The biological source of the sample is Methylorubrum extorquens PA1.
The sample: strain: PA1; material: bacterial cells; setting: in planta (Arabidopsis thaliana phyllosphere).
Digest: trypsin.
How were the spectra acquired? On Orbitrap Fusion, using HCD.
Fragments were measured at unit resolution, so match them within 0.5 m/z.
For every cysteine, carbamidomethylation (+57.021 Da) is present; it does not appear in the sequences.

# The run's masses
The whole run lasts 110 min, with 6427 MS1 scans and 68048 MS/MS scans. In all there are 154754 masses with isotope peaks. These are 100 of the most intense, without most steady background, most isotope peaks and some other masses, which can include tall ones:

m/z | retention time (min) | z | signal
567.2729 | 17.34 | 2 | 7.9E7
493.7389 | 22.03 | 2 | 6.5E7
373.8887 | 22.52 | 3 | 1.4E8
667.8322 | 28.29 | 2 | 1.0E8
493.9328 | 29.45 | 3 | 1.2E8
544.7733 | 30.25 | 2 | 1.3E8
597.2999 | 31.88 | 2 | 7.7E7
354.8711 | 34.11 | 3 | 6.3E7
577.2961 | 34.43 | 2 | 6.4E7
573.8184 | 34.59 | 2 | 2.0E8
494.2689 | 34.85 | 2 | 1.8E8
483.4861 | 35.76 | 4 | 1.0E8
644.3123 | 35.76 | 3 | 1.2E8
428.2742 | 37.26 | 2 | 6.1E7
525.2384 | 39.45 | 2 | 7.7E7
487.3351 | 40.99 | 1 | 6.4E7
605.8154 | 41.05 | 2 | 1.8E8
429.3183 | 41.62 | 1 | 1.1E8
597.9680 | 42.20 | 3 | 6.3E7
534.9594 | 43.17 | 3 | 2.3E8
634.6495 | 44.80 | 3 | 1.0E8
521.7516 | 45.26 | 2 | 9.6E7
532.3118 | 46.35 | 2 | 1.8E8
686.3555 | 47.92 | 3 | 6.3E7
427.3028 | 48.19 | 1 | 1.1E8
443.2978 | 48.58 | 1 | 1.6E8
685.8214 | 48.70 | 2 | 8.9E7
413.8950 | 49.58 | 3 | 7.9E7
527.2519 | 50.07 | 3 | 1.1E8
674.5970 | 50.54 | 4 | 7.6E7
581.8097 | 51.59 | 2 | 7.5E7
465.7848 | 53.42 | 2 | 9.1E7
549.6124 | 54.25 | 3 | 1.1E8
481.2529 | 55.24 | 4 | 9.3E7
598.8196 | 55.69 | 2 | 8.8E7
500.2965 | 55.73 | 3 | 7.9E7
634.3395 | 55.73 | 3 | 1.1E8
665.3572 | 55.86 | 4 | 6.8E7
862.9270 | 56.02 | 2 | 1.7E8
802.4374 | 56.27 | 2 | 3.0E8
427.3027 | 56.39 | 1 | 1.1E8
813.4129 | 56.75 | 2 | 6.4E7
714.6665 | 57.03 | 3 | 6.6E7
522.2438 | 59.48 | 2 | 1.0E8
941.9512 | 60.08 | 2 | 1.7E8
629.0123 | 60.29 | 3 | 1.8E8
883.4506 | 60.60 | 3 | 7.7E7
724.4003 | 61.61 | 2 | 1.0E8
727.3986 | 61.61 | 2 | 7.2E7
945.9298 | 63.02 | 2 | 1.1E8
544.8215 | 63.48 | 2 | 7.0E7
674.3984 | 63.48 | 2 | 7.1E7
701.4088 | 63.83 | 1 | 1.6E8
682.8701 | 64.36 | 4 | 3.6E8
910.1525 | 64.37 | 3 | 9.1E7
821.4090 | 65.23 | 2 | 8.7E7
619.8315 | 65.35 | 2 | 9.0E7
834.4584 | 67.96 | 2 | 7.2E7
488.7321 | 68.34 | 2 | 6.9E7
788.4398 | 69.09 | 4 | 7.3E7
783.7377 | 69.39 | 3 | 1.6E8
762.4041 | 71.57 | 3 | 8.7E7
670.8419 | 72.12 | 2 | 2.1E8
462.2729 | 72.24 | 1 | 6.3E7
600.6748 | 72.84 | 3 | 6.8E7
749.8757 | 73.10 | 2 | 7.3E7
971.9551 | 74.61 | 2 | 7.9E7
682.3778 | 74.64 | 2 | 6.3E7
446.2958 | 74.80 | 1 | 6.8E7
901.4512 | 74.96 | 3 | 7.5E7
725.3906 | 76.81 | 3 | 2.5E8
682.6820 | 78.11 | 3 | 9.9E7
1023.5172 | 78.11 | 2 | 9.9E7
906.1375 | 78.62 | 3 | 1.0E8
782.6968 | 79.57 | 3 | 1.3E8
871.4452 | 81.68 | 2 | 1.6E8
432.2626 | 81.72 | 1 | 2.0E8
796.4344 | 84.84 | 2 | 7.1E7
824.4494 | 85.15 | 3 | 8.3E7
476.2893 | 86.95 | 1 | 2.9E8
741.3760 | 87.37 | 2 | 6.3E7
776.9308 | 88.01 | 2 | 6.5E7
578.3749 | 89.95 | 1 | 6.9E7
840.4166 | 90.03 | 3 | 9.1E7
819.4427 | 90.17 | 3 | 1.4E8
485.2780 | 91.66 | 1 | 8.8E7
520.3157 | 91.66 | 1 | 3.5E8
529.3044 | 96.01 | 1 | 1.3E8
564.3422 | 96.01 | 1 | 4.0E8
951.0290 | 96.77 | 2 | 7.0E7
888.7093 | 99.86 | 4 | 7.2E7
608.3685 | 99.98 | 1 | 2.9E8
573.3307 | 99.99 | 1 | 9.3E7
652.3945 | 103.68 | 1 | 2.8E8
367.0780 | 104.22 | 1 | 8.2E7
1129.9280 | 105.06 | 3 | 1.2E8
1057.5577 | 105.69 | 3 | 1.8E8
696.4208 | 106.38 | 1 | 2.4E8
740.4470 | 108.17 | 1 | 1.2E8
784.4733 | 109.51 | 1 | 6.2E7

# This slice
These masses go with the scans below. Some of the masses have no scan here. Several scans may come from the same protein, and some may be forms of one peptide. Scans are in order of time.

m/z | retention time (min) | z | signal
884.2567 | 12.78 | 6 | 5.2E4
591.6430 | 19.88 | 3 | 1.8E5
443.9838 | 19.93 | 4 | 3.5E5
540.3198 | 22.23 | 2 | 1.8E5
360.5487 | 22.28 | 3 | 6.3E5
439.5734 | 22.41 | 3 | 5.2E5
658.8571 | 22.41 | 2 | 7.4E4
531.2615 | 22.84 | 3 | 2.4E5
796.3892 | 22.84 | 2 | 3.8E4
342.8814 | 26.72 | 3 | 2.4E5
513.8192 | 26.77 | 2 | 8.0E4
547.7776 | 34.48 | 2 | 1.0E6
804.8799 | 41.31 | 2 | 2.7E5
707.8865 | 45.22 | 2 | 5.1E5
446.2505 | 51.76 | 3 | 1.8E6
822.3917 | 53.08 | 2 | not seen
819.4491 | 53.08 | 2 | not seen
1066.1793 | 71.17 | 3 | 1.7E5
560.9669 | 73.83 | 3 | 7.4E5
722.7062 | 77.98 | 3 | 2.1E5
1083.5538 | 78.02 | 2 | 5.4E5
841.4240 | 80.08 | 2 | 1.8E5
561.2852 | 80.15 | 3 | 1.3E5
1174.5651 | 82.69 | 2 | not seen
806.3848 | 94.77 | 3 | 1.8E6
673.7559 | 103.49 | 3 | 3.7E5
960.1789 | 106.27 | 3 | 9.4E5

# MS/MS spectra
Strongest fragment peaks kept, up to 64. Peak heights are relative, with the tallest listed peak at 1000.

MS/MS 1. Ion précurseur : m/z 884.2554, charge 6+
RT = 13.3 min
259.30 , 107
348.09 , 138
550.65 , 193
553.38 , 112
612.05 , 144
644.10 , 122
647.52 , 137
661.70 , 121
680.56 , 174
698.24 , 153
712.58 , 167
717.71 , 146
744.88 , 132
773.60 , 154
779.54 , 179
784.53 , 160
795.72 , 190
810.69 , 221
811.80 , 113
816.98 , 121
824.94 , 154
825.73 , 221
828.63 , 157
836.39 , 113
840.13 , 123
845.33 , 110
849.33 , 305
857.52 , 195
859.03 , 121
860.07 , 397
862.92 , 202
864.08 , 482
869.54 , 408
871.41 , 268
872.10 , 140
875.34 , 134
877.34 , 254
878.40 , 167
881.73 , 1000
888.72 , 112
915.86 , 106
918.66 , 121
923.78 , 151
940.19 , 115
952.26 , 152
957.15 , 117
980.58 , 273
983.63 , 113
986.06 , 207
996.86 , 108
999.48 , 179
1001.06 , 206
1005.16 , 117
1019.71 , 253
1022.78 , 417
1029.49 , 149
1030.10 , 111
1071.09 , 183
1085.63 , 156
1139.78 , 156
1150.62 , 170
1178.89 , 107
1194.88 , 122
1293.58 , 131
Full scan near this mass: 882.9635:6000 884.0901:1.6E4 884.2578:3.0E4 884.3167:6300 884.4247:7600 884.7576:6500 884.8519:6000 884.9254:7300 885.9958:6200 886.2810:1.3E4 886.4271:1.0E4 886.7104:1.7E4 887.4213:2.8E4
Assigned peaks: no assignments
Call: none found

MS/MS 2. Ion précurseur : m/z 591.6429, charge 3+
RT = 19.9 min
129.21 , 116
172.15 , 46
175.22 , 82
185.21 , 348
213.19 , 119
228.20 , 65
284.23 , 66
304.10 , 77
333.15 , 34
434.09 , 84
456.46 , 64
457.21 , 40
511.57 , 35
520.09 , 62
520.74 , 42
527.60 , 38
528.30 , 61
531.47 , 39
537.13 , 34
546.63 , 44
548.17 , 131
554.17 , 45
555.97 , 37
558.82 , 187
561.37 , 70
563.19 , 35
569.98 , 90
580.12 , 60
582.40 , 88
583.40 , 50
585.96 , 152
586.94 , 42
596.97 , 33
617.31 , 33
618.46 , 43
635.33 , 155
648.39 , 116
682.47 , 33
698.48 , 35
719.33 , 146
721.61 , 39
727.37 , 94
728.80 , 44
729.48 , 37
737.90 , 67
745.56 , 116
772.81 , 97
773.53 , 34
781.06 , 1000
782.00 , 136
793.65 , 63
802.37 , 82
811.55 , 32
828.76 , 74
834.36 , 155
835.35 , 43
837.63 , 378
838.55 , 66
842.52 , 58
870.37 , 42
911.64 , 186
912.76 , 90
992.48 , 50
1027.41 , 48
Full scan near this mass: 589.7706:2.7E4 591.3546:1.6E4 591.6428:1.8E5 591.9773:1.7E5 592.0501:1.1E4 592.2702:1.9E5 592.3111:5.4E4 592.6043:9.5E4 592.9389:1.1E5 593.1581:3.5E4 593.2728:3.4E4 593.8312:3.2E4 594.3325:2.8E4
Assigned peaks:
* 781.06 = y13++
* 837.63 = y14++
* 185.21 = a2+
* 558.82 = y14+++
* 834.36 = y7+
* 585.96 = parent-H2O+++
* 719.33 = y6+
* 213.19 = b2+
* 648.39 = y5+
* 745.56 = y12++
* 175.22 = y1+
* 304.10 = y2+
* 561.37 = y4+
* 284.23 = b3+
* 835.35 = y7+ isotope
* 682.47 = b6+
* 811.55 = b7+
Call: VLAIREEKDASQEER, 99%
Protein: a variant or close relative of Bifunctional protein GlmU (glmU, A0AAX3WD48, Methylorubrum extorquens)

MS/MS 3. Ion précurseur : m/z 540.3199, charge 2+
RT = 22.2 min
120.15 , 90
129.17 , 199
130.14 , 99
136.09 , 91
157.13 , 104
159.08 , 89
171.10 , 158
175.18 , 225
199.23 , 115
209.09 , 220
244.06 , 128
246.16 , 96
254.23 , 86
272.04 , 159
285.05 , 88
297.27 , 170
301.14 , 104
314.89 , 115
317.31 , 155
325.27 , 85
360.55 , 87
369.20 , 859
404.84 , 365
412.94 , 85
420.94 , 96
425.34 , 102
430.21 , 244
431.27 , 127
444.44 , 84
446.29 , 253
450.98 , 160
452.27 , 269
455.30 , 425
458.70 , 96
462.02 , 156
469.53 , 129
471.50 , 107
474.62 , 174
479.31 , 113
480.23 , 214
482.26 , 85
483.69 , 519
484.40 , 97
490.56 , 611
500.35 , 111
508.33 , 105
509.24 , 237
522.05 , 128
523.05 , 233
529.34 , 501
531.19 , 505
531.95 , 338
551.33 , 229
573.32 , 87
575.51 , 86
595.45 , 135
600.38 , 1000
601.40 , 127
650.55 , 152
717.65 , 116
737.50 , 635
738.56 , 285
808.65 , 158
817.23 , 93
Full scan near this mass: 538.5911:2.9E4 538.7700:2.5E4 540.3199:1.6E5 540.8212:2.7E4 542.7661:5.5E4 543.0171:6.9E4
Assigned peaks:
* 600.38 = y6+
* 369.20 = y7++
* 737.50 = y7+
* 483.69 = y10++
* 531.19 = parent-H2O++
* 529.34 = y5+
* 455.30 = y9++
* 404.84 = y8++
* 738.56 = y7+ isotope
* 430.21 = y4+
* 551.33 = b6+
* 175.18 = y1+
* 480.23 = b5+
* 272.04 = b3+
* 808.65 = y8+
* 171.10 = b2+
* 317.31 = y3+
* 650.55 = b7+
* 244.06 = a3+
* 601.40 = y6+ isotope
* 157.13 = y1-H2O+
* 246.16 = y2+
* 254.23 = b3-H2O+
* 325.27 = b4-H2O+
Call: LGTAHAVLAAR, 99%
Protein: Bifunctional protein GlmU (glmU, A0AAX3WD48, Methylorubrum extorquens)

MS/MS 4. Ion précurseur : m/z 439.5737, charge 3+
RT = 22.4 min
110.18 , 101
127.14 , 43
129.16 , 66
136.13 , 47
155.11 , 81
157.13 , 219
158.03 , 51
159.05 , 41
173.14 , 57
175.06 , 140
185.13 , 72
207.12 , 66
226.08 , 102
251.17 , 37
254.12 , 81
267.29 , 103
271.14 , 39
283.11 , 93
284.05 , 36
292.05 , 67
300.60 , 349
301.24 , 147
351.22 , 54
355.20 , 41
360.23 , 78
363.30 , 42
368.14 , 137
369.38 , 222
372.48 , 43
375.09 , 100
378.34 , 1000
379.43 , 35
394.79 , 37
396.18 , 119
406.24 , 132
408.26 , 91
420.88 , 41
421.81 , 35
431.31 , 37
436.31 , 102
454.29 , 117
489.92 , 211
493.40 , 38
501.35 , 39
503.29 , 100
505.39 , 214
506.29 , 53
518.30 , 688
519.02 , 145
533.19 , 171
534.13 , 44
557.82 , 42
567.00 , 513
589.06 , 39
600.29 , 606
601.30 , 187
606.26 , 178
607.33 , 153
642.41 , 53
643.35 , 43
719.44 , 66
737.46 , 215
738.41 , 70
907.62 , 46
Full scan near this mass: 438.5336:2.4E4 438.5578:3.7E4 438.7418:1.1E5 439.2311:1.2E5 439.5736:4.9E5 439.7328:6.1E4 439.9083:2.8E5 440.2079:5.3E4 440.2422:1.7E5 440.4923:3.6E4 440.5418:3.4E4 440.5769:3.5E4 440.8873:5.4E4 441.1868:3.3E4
Assigned peaks:
* 378.34 = y11+++
* 518.30 = y10++
* 600.29 = y5+
* 567.00 = y11++
* 300.60 = y5++
* 369.38 = y6++
* 157.13 = a2+ or y1-H2O+
* 737.46 = y6+
* 489.92 = y9++
* 601.30 = y5+ isotope
* 175.06 = y1+
* 454.29 = y8++
* 110.18 = imm(H)
* 503.29 = y4+
* 375.09 = y3+
* 254.12 = a3+
* 185.13 = b2+
* 738.41 = y6+ isotope
* 907.62 = y8+
Call: LAPGAGIHPQAER, 99%
Protein: Bifunctional protein GlmU (glmU, A0AAX3WD48, Methylorubrum extorquens)

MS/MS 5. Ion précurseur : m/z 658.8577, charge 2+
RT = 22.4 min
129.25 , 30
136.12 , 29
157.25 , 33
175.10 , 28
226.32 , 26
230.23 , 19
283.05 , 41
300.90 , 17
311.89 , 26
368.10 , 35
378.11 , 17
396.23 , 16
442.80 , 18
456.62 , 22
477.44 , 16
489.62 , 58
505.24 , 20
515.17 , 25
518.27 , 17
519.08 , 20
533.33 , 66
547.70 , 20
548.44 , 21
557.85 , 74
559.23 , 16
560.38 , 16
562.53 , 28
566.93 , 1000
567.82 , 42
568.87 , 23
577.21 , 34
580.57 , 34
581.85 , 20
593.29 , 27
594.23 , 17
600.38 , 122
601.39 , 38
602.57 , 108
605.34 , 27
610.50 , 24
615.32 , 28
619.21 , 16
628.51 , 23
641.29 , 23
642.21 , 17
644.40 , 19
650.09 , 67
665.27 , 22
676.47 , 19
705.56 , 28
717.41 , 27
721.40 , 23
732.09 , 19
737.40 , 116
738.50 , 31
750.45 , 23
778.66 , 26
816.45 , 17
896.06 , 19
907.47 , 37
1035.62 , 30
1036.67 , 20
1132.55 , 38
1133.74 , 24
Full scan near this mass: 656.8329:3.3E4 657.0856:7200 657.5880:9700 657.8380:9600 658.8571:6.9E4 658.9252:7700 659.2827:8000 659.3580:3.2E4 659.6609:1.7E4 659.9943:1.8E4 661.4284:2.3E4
The same neutral mass as scan 4, in a different charge state and at about the same time. The peaks in common include that scan's y1+, y5+, y6+, y8+ and y11++.
Assigned peaks:
* 566.93 = y11++
* 600.38 = y5+
* 737.40 = y6+
* 602.57 = y12++
* 601.39 = y5+ isotope
* 1132.55 = y11+
* 907.47 = y8+
* 738.50 = y6+ isotope
* 1035.62 = y10+
* 175.10 = y1+
* 717.41 = b8+
* 1133.74 = y11+ isotope
* 1036.67 = y10+ isotope
Call: LAPGAGIHPQAER, 99%
Protein: Bifunctional protein GlmU (glmU, A0AAX3WD48, Methylorubrum extorquens)

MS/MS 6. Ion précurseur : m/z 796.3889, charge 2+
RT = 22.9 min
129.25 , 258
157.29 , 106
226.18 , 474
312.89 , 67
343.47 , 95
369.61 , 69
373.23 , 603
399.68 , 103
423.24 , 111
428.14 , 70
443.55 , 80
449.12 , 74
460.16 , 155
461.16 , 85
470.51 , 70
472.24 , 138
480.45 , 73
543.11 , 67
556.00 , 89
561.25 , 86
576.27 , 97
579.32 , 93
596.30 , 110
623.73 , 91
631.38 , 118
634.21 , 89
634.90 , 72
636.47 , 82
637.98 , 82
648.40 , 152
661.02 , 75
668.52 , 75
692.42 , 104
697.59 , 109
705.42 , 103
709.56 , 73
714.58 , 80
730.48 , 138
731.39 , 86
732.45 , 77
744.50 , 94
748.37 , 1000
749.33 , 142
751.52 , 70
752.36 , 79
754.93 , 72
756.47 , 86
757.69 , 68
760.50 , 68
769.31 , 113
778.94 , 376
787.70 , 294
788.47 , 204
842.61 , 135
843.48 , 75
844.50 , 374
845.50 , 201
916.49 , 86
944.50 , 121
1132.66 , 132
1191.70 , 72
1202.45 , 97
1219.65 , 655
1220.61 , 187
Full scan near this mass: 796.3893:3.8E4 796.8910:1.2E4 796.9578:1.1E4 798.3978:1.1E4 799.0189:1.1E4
Assigned peaks:
* 748.37 = b8+
* 1219.65 = b13+
* 373.23 = y3+
* 844.50 = y8+
* 787.70 = parent-H2O++
* 129.25 = a1+
* 1220.61 = b13+ isotope
* 460.16 = y4+
* 648.40 = y6+
* 749.33 = b8+ isotope
* 730.48 = y7-NH3+ or b8-H2O+
* 1132.66 = b12+
* 944.50 = b10+
* 631.38 = y6-NH3+
* 576.27 = b6+
* 561.25 = y5+
* 916.49 = a10+
* 480.45 = y9++
* 709.56 = y15-H2O++
* 1191.70 = a13+
Call: RGYGAAGDPVSTSPKE, 99%
Protein: Uncharacterized protein (TK0001_3711, A0A2N9ASQ8, Methylorubrum extorquens)

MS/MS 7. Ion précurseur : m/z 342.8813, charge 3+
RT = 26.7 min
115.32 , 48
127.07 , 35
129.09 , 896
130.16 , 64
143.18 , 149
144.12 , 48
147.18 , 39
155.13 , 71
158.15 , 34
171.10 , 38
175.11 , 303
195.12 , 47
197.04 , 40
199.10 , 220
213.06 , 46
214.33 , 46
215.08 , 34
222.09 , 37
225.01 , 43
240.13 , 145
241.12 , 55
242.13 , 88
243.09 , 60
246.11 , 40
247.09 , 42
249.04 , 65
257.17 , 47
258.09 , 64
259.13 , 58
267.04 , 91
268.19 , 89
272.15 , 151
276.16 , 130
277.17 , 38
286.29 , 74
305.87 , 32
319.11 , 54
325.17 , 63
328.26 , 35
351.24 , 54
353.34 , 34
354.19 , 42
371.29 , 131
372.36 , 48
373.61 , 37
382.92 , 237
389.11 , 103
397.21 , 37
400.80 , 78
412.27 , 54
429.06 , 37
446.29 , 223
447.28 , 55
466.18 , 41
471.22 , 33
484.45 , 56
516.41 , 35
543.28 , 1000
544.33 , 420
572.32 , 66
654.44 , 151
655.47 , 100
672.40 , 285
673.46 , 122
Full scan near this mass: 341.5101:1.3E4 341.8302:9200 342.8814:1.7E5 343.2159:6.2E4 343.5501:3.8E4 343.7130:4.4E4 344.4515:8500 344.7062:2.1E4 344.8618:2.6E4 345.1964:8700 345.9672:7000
Assigned peaks:
* 543.28 = y5+
* 544.33 = y5+ isotope
* 175.11 = y1+
* 672.40 = y6+
* 446.29 = y4+
* 199.10 = a2+
* 272.15 = y5++
* 371.29 = y3-H2O+
* 276.16 = y2+
* 673.46 = y6+ isotope
* 389.11 = y3+
* 400.80 = y7++
* 447.28 = y4+ isotope
Call: LLKEPGLTR, 99%
Protein: Malonyl-CoA synthase (KEC54_04375, A0AAX3WGX5, Methylorubrum extorquens)

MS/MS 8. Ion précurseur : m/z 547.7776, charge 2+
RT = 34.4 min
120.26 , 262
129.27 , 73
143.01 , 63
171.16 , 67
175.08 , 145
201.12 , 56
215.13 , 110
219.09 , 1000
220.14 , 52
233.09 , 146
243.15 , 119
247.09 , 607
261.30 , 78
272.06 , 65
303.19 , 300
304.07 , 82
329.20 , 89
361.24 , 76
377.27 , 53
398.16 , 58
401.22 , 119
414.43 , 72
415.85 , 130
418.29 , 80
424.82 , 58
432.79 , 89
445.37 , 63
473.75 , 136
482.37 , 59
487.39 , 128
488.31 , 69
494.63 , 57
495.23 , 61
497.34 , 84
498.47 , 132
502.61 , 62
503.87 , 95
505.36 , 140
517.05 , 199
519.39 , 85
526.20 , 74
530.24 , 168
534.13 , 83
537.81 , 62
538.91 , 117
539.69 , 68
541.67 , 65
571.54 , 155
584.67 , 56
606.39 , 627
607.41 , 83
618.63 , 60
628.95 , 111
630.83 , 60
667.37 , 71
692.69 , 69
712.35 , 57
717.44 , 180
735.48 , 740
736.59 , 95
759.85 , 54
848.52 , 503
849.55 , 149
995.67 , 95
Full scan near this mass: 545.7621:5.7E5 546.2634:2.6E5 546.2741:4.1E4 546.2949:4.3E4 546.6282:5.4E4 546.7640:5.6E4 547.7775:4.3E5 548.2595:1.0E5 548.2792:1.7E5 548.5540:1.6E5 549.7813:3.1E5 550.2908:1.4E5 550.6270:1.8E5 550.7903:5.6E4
Assigned peaks:
* 219.09 = a2+
* 735.48 = y7+
* 606.39 = y6+
* 247.09 = b2+
* 848.52 = y8+
* 303.19 = y3+
* 120.26 = imm(F)
* 717.44 = y7-H2O+
* 175.08 = y1+
* 505.36 = y5+
* 498.47 = y9++
* 487.39 = y5-H2O+
* 401.22 = y4-NH3+
* 538.91 = parent-H2O++
* 995.67 = y9+
* 736.59 = y7+ isotope
* 607.41 = y6+ isotope
* 418.29 = y4+
* 424.82 = y8++
Call: VFIETSDGAR, 99%
Protein: Malonyl-CoA synthase (KEC54_04375, A0AAX3WGX5, Methylorubrum extorquens)

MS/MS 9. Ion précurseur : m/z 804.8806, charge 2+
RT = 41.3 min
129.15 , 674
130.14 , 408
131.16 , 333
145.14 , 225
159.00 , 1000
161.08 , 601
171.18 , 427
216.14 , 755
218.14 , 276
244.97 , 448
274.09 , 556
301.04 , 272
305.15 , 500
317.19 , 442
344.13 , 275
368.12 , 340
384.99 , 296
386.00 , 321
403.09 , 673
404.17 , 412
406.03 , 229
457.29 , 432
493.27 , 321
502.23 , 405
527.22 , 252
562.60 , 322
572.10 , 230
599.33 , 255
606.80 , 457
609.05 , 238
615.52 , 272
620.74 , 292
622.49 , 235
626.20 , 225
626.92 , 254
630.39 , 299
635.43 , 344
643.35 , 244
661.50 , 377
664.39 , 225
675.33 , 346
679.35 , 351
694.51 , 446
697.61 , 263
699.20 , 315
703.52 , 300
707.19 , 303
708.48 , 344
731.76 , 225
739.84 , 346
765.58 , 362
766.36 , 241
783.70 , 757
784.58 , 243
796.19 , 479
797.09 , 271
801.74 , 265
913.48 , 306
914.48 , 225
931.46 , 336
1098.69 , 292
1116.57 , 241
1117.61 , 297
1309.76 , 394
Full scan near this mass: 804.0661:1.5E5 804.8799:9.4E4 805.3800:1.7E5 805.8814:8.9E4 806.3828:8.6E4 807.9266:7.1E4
Assigned peaks: no assignments
Call: unassigned

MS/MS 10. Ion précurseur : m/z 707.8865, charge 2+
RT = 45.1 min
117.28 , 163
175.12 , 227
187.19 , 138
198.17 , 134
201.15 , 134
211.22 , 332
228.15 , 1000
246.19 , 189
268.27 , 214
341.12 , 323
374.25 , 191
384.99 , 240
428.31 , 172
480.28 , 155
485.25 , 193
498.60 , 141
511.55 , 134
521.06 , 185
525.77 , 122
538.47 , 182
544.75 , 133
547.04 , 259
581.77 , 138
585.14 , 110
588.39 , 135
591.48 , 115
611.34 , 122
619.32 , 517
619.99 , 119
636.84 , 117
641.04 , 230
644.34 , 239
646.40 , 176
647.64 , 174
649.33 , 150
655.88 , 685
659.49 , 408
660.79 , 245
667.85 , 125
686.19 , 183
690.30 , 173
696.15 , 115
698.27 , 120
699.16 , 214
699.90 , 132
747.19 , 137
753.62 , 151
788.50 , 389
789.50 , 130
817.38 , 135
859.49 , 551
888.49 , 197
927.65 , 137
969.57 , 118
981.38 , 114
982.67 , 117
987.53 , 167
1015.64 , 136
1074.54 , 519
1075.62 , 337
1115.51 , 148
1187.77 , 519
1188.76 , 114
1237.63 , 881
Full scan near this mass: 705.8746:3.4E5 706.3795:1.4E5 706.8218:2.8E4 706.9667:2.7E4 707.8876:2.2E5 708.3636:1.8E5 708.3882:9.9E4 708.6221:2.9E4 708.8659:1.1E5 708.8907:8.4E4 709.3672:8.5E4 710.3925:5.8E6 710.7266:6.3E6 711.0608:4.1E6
Assigned peaks:
* 228.15 = b2+
* 859.49 = y8+
* 1074.54 = y10+
* 1187.77 = y11+
* 659.49 = y6+
* 788.50 = y7+
* 1075.62 = y10+ isotope
* 211.22 = b2-NH3+
* 341.12 = b3+
* 175.12 = y1+
* 699.16 = parent-H2O++
* 374.25 = y3+
* 246.19 = y2+
* 428.31 = b4+
* 987.53 = y9+
* 588.39 = y5+
* 789.50 = y7+ isotope
* 969.57 = y9-H2O+
* 1188.76 = y11+ isotope
Call: VQLSQAEATIQAR, 99%
Protein: Bifunctional protein GlmU (glmU, A0AAX3WD48, Methylorubrum extorquens)

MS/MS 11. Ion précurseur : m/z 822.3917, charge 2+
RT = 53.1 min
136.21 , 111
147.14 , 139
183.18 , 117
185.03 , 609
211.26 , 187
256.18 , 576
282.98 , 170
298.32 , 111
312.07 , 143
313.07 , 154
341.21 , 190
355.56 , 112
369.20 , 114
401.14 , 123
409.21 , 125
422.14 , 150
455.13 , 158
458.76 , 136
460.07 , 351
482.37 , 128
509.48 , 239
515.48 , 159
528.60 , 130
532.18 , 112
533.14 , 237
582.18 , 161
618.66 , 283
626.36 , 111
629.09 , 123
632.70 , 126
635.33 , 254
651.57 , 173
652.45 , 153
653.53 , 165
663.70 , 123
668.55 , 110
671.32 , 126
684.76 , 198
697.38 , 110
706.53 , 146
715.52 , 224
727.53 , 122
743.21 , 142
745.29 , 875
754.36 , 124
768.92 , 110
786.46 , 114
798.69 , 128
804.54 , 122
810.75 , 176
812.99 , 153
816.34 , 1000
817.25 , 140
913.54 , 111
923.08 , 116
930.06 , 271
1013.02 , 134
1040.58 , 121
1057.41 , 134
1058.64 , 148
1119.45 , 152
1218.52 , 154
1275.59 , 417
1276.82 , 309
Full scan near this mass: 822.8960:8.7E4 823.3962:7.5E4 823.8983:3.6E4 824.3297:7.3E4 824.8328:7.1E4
Assigned peaks:
* 816.34 = y7+
* 745.29 = y6+
* 185.03 = b2+
* 256.18 = b3+
* 1275.59 = y11+
* 533.14 = y4+
* 341.21 = a4+
* 1218.52 = y10+
* 817.25 = y7+ isotope
* 147.14 = y1+
* 369.20 = b4+
* 697.38 = b7-H2O+
Call: IAALGCEIAPDCPEK, 99%
Protein: ABC transporter substrate-binding protein (KEC54_25830, A0AAX3WGT4, Methylorubrum extorquens)

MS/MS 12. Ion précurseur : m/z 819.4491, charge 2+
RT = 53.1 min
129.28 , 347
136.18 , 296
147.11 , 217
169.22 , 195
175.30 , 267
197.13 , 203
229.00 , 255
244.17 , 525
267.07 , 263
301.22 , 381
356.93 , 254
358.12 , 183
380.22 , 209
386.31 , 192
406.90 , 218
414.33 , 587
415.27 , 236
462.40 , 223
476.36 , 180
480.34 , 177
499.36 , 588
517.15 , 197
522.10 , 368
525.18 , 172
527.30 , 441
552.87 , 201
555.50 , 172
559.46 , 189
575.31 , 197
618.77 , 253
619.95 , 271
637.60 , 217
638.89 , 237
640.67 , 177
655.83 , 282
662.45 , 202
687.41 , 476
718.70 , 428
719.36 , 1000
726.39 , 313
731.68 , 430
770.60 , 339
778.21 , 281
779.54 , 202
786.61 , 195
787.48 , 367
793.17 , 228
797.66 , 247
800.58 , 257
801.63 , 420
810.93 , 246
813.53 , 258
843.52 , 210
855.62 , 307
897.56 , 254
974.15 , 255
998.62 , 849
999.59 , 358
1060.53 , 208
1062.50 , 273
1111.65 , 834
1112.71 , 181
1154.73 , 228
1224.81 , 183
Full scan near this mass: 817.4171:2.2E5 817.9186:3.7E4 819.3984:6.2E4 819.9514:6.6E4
Assigned peaks:
* 998.62 = y9+
* 1111.65 = y10+
* 414.33 = b4+
* 244.17 = y2+
* 527.30 = b5+
* 301.22 = b3+
* 999.59 = y9+ isotope
* 129.28 = y1-H2O+
* 855.62 = b9+
* 136.18 = imm(Y)
* 897.56 = y8+
* 147.11 = y1+
* 169.22 = b2-NH3+
* 386.31 = a4+
* 1224.81 = y11+
* 1112.71 = y10+ isotope
* 640.67 = b6+
Call: GKDLIITGGYNVYPK, 99%
Protein: Malonyl-CoA synthase (KEC54_04375, A0AAX3WGX5, Methylorubrum extorquens)

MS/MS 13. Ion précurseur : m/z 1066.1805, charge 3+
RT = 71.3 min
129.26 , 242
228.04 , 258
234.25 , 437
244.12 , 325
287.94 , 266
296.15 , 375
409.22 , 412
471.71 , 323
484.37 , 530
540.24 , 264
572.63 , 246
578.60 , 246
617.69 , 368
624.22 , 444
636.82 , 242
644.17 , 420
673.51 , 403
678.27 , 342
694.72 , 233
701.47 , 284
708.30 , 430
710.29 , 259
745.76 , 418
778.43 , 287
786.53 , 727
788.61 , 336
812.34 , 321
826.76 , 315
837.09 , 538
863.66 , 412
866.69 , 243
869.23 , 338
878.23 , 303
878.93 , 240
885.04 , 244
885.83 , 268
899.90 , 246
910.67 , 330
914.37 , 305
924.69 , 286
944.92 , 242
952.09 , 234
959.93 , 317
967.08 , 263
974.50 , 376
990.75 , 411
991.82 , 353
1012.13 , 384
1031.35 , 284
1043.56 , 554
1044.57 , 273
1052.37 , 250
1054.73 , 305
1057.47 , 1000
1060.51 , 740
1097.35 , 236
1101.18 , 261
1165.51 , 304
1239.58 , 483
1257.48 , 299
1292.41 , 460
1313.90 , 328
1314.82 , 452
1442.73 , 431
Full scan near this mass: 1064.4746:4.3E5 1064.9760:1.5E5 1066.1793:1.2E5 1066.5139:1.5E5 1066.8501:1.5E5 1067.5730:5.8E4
Assigned peaks:
* 1060.51 = parent-H2O+++
* 786.53 = b7+
* 1043.56 = y9+
* 1314.82 = y12+
* 234.25 = y2+
* 1442.73 = y14+
* 409.22 = b4+
* 673.51 = b6+
* 296.15 = b3+
* 878.23 = b18++
* 1257.48 = y11+
* 778.43 = y15++
* 1044.57 = y9+ isotope
* 899.90 = y18++
* 129.26 = y1-H2O+
Call: ASHLTYLGDAEIGAGANIGAGTITCNYDGVSK, 90%
Protein: Bifunctional protein GlmU (glmU, A0AAX3WD48, Methylorubrum extorquens)

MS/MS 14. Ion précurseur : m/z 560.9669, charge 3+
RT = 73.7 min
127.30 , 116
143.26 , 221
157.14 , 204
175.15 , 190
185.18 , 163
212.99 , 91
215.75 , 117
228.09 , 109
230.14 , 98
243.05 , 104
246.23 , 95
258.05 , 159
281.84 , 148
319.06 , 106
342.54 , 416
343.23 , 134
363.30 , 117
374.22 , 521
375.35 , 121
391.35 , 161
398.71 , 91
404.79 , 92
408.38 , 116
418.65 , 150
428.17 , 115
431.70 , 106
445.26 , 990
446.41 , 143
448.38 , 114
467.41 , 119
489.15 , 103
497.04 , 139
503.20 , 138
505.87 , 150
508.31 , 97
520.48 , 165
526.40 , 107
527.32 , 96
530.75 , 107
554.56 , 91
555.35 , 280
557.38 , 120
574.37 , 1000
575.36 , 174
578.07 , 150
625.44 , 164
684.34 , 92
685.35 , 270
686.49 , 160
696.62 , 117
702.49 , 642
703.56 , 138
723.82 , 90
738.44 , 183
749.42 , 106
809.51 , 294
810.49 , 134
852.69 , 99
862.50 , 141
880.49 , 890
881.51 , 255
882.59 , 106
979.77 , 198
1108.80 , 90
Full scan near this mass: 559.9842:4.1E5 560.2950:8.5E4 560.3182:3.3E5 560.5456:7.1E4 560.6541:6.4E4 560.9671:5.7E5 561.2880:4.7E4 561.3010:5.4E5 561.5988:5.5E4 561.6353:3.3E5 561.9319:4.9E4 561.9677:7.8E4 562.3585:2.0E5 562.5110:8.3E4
Assigned peaks:
* 574.37 = y6+
* 445.26 = y5+
* 880.49 = b9+
* 702.49 = y7+
* 374.22 = y4+
* 809.51 = b8+
* 555.35 = parent-H2O+++
* 685.35 = y7-NH3+
* 881.51 = b9+ isotope
* 157.14 = y1-H2O+
* 175.15 = y1+
* 738.44 = b7+
* 575.36 = y6+ isotope
* 625.44 = b6+
* 446.41 = y5+ isotope
* 862.50 = b9-H2O+
* 703.56 = y7+ isotope
* 810.49 = b8+ isotope
* 375.35 = y4+ isotope
* 508.31 = b5-H2O+
* 246.23 = y2+
* 554.56 = b11++
Call: SMLGHVLAAVQEAGAAR, 99%
Protein: Bifunctional protein GlmU (glmU, A0AAX3WD48, Methylorubrum extorquens)

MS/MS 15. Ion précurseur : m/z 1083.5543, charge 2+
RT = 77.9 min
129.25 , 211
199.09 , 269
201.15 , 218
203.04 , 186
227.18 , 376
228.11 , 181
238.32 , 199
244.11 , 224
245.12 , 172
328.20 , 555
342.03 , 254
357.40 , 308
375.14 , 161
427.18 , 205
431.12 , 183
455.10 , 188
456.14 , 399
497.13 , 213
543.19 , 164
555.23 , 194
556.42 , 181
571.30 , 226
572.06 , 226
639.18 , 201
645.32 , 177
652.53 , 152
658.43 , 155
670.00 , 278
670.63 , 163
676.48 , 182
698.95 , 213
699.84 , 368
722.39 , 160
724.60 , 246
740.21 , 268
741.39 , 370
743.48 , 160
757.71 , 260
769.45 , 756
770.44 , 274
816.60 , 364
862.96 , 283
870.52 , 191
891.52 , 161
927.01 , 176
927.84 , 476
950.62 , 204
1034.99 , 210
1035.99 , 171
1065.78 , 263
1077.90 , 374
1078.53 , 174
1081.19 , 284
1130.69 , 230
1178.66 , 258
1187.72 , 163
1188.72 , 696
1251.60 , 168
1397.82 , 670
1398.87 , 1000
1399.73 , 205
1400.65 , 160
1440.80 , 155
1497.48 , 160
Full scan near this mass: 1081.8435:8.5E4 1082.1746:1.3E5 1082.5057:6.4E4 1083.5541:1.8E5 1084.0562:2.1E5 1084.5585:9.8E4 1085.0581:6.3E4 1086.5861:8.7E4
Assigned peaks:
* 769.45 = b8+
* 1397.82 = y13+
* 741.39 = a8+
* 699.84 = y13++
* 770.44 = b8+ isotope
* 199.09 = b2+
* 1130.69 = y10+
* 129.25 = y1-H2O+
* 676.48 = y6+
* 927.01 = y18++
* 1187.72 = y11+
* 375.14 = y3+
* 658.43 = y6-H2O+
Call: VVDPETGAPLGPEEVGMIEVK, 90%
Protein: Malonyl-CoA synthase (KEC54_04375, A0AAX3WGX5, Methylorubrum extorquens)

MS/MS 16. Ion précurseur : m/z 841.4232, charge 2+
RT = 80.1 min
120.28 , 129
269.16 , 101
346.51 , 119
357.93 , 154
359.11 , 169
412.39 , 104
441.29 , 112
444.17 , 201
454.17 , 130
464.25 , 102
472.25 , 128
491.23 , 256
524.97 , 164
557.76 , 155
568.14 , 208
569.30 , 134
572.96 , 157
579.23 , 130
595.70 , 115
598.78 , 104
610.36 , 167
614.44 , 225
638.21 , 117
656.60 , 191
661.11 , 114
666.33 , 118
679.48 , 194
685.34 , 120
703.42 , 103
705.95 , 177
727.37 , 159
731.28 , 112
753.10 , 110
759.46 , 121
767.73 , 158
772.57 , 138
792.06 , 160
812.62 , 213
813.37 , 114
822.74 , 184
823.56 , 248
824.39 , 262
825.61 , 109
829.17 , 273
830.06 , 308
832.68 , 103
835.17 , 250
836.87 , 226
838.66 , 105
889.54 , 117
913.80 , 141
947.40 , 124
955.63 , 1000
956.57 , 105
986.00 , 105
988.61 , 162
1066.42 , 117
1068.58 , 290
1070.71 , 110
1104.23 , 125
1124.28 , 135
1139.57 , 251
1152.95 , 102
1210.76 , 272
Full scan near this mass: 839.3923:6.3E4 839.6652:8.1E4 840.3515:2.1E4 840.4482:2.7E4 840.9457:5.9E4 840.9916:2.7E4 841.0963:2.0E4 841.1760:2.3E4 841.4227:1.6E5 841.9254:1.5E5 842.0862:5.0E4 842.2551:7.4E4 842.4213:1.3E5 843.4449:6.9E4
Assigned peaks:
* 955.63 = y9+
* 1068.58 = y10+
* 1210.76 = y12+
* 824.39 = y8-H2O+
* 491.23 = y5+
* 1139.57 = y11+
* 614.44 = b7+
* 444.17 = a5+
* 679.48 = y7+
* 359.11 = b4+
* 727.37 = b8+
* 454.17 = b5-H2O+
* 472.25 = b5+
* 956.57 = y9+ isotope
* 832.68 = parent-H2O++
Call: GADDLAAILYTSGTTGR, 99%
Protein: Malonyl-CoA synthase (KEC54_04375, A0AAX3WGX5, Methylorubrum extorquens)

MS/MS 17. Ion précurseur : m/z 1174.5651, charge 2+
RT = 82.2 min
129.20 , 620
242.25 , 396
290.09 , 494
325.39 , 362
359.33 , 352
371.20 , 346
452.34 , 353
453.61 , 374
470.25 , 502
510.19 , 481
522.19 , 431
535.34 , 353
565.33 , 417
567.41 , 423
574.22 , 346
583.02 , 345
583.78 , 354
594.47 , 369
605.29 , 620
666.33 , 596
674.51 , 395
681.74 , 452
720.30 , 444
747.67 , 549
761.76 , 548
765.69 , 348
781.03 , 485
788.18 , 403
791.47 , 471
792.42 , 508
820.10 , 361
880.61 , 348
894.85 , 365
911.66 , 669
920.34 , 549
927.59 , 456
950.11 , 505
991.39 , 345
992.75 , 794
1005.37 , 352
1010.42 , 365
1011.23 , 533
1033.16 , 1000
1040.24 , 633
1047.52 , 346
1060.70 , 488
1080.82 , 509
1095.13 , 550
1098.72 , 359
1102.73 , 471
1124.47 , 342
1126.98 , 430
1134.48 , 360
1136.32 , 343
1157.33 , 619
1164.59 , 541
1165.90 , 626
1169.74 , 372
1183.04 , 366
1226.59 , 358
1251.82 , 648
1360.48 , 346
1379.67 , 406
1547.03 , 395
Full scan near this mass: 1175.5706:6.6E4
Assigned peaks:
* 1165.90 = parent-H2O++
* 605.29 = y4+
* 666.33 = b7-H2O+
* 920.34 = y7+
* 290.09 = y2+
* 791.47 = y6+
* 720.30 = y5+
* 565.33 = b6-H2O+
* 1098.72 = b11+
* 991.39 = y8+
Call: VLIASVTLAETSGDAEADEWDR, 90%
Protein: Uncharacterized protein (TK0001_3711, A0A2N9ASQ8, Methylorubrum extorquens)

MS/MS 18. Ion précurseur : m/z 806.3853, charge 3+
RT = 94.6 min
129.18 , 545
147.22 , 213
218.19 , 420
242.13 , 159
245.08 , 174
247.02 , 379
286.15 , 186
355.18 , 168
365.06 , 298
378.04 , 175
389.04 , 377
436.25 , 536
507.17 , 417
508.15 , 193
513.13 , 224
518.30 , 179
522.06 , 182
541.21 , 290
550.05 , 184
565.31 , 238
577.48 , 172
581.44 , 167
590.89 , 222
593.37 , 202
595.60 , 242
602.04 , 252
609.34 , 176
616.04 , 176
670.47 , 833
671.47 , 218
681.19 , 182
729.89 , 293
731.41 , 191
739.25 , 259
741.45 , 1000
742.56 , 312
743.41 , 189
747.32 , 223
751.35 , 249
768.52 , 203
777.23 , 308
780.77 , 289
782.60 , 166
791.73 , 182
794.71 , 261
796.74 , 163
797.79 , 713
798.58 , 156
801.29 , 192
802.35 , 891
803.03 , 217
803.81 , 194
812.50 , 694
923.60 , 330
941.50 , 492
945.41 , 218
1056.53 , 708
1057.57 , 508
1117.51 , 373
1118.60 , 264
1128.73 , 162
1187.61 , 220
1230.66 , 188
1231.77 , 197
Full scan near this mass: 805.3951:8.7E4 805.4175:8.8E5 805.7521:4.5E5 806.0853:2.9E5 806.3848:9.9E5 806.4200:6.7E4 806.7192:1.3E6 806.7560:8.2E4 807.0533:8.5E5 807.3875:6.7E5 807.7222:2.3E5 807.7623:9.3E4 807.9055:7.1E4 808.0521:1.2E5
Assigned peaks:
* 741.45 = y7+
* 802.35 = y15++
* 670.47 = y6+
* 1056.53 = y10+
* 812.50 = y8+
* 129.18 = y1-H2O+
* 436.25 = y4+
* 1057.57 = y10+ isotope
* 941.50 = y9+
* 218.19 = y2+
* 507.17 = y5+
* 1117.51 = b11+
* 742.56 = y7+ isotope
* 729.89 = b14-H2O++
* 1118.60 = b11+ isotope
* 1187.61 = y11+
* 945.41 = b9+
* 671.47 = y6+ isotope
* 147.22 = y1+
* 508.15 = y5+ isotope
* 1230.66 = b12+
* 616.04 = b12++
* 355.18 = b3+
* 242.13 = b2+
Call: LKLDDASAMDGLMDEAAYAAFAK, 99%
Protein: Glycine cleavage system H protein (gcvH, A9W103, Methylorubrum extorquens)

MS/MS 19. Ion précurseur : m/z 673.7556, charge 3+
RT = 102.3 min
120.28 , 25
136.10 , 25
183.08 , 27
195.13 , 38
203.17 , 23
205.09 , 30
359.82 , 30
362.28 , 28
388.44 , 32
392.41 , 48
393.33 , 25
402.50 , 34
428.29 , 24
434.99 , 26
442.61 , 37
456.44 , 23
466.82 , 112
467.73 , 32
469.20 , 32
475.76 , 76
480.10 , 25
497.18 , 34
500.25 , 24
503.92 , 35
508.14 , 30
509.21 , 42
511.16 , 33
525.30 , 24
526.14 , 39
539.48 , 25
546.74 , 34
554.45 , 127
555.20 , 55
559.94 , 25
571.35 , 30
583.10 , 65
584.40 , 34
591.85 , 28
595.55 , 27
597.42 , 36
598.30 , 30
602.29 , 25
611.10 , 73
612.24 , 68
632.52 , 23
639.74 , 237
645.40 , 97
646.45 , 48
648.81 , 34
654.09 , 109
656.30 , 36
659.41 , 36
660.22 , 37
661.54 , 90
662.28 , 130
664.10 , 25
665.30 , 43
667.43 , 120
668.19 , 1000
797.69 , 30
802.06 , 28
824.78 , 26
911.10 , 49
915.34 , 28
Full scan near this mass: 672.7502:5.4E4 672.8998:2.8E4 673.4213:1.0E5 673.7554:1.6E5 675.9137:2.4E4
Assigned peaks: no assignments
Call: no peptide assigned

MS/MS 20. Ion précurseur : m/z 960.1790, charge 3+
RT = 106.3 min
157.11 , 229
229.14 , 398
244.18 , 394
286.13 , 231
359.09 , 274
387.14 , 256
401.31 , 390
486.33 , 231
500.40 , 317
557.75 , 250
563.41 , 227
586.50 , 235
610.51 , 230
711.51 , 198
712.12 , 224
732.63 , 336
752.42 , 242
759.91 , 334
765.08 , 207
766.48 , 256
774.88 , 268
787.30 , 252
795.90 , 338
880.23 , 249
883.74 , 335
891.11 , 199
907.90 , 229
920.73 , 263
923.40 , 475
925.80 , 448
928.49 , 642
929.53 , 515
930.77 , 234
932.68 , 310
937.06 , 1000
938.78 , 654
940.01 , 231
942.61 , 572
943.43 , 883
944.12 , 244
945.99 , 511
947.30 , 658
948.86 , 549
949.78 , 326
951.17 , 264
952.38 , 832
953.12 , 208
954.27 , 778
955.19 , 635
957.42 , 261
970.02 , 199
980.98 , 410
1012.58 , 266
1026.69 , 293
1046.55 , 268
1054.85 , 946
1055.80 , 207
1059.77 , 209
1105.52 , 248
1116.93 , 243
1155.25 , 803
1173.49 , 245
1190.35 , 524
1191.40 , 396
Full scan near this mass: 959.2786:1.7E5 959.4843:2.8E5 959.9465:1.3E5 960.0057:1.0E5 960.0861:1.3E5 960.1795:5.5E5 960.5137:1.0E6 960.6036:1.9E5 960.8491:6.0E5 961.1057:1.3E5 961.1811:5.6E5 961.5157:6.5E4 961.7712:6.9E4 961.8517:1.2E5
Assigned peaks:
* 1054.85 = y20++
* 954.27 = parent-H2O+++
* 1190.35 = y23++
* 229.14 = b2+
* 244.18 = y2+
* 401.31 = b4+
* 732.63 = y6+
* 883.74 = y16++
* 500.40 = b5+
* 1116.93 = y10+
* 752.42 = b16-H2O++
* 486.33 = y4+
* 286.13 = b3+
* 1059.77 = y9+
Call: LDGDVATVGITAHAAEQLGDLVFVELPK, 90%
Protein: Glycine cleavage system H protein (gcvH, A9W103, Methylorubrum extorquens)

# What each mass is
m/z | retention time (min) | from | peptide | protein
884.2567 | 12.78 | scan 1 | unassigned | -
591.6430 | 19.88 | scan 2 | VLAIREEKDASQEER | a variant or close relative of glmU
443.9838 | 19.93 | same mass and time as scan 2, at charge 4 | VLAIREEKDASQEER | a variant or close relative of glmU
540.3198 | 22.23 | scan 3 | LGTAHAVLAAR | glmU
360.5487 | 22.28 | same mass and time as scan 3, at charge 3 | LGTAHAVLAAR | glmU
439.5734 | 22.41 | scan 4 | LAPGAGIHPQAER | glmU
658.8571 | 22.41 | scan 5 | LAPGAGIHPQAER | glmU
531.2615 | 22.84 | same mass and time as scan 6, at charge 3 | RGYGAAGDPVSTSPKE | Uncharacterized protein (A0A2N9ASQ8)
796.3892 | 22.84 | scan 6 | RGYGAAGDPVSTSPKE | Uncharacterized protein (A0A2N9ASQ8)
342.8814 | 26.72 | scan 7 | LLKEPGLTR | Malonyl-CoA synthase (A0AAX3WGX5)
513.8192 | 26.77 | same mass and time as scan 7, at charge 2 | LLKEPGLTR | Malonyl-CoA synthase (A0AAX3WGX5)
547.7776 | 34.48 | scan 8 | VFIETSDGAR | Malonyl-CoA synthase (A0AAX3WGX5)
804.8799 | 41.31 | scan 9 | unassigned | -
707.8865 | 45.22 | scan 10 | VQLSQAEATIQAR | glmU
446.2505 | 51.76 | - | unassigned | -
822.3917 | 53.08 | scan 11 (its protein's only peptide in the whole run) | IAALGCEIAPDCPEK | ABC transporter substrate-binding protein (A0AAX3WGT4) (rests on one peptide)
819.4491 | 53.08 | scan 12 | GKDLIITGGYNVYPK | Malonyl-CoA synthase (A0AAX3WGX5)
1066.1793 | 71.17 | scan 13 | ASHLTYLGDAEIGAGANIGAGTITCNYDGVSK | glmU
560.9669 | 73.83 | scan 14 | SMLGHVLAAVQEAGAAR | glmU
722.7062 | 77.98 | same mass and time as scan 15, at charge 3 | VVDPETGAPLGPEEVGMIEVK | Malonyl-CoA synthase (A0AAX3WGX5)
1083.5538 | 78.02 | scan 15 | VVDPETGAPLGPEEVGMIEVK | Malonyl-CoA synthase (A0AAX3WGX5)
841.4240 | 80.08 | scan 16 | GADDLAAILYTSGTTGR | Malonyl-CoA synthase (A0AAX3WGX5)
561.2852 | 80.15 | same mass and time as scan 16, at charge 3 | GADDLAAILYTSGTTGR | Malonyl-CoA synthase (A0AAX3WGX5)
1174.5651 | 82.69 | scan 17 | VLIASVTLAETSGDAEADEWDR | Uncharacterized protein (A0A2N9ASQ8)
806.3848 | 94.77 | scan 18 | LKLDDASAMDGLMDEAAYAAFAK | gcvH
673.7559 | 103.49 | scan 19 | unassigned | -
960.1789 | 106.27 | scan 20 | LDGDVATVGITAHAAEQLGDLVFVELPK | gcvH

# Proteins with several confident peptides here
- Scans 2, 3, 4, 5, 10, 13 and 14: 6 peptides of Bifunctional protein GlmU (glmU, A0AAX3WD48, Methylorubrum extorquens) or of its close relatives.
- Scans 6 and 17: 2 peptides of Uncharacterized protein (TK0001_3711, A0A2N9ASQ8, Methylorubrum extorquens). These scans cover residues 61-82 and 111-126 of its 126 residues.
- Scans 7, 8, 12, 15 and 16: 5 peptides of Malonyl-CoA synthase (KEC54_04375, A0AAX3WGX5, Methylorubrum extorquens). These scans cover residues 25-34, 160-176, 263-271, 340-360 and 405-419 of its 510 residues.
- Scans 18 and 20: 2 peptides of Glycine cleavage system H protein (gcvH, A9W103, Methylorubrum extorquens). These scans cover residues 13-40 and 98-120 of its 120 residues.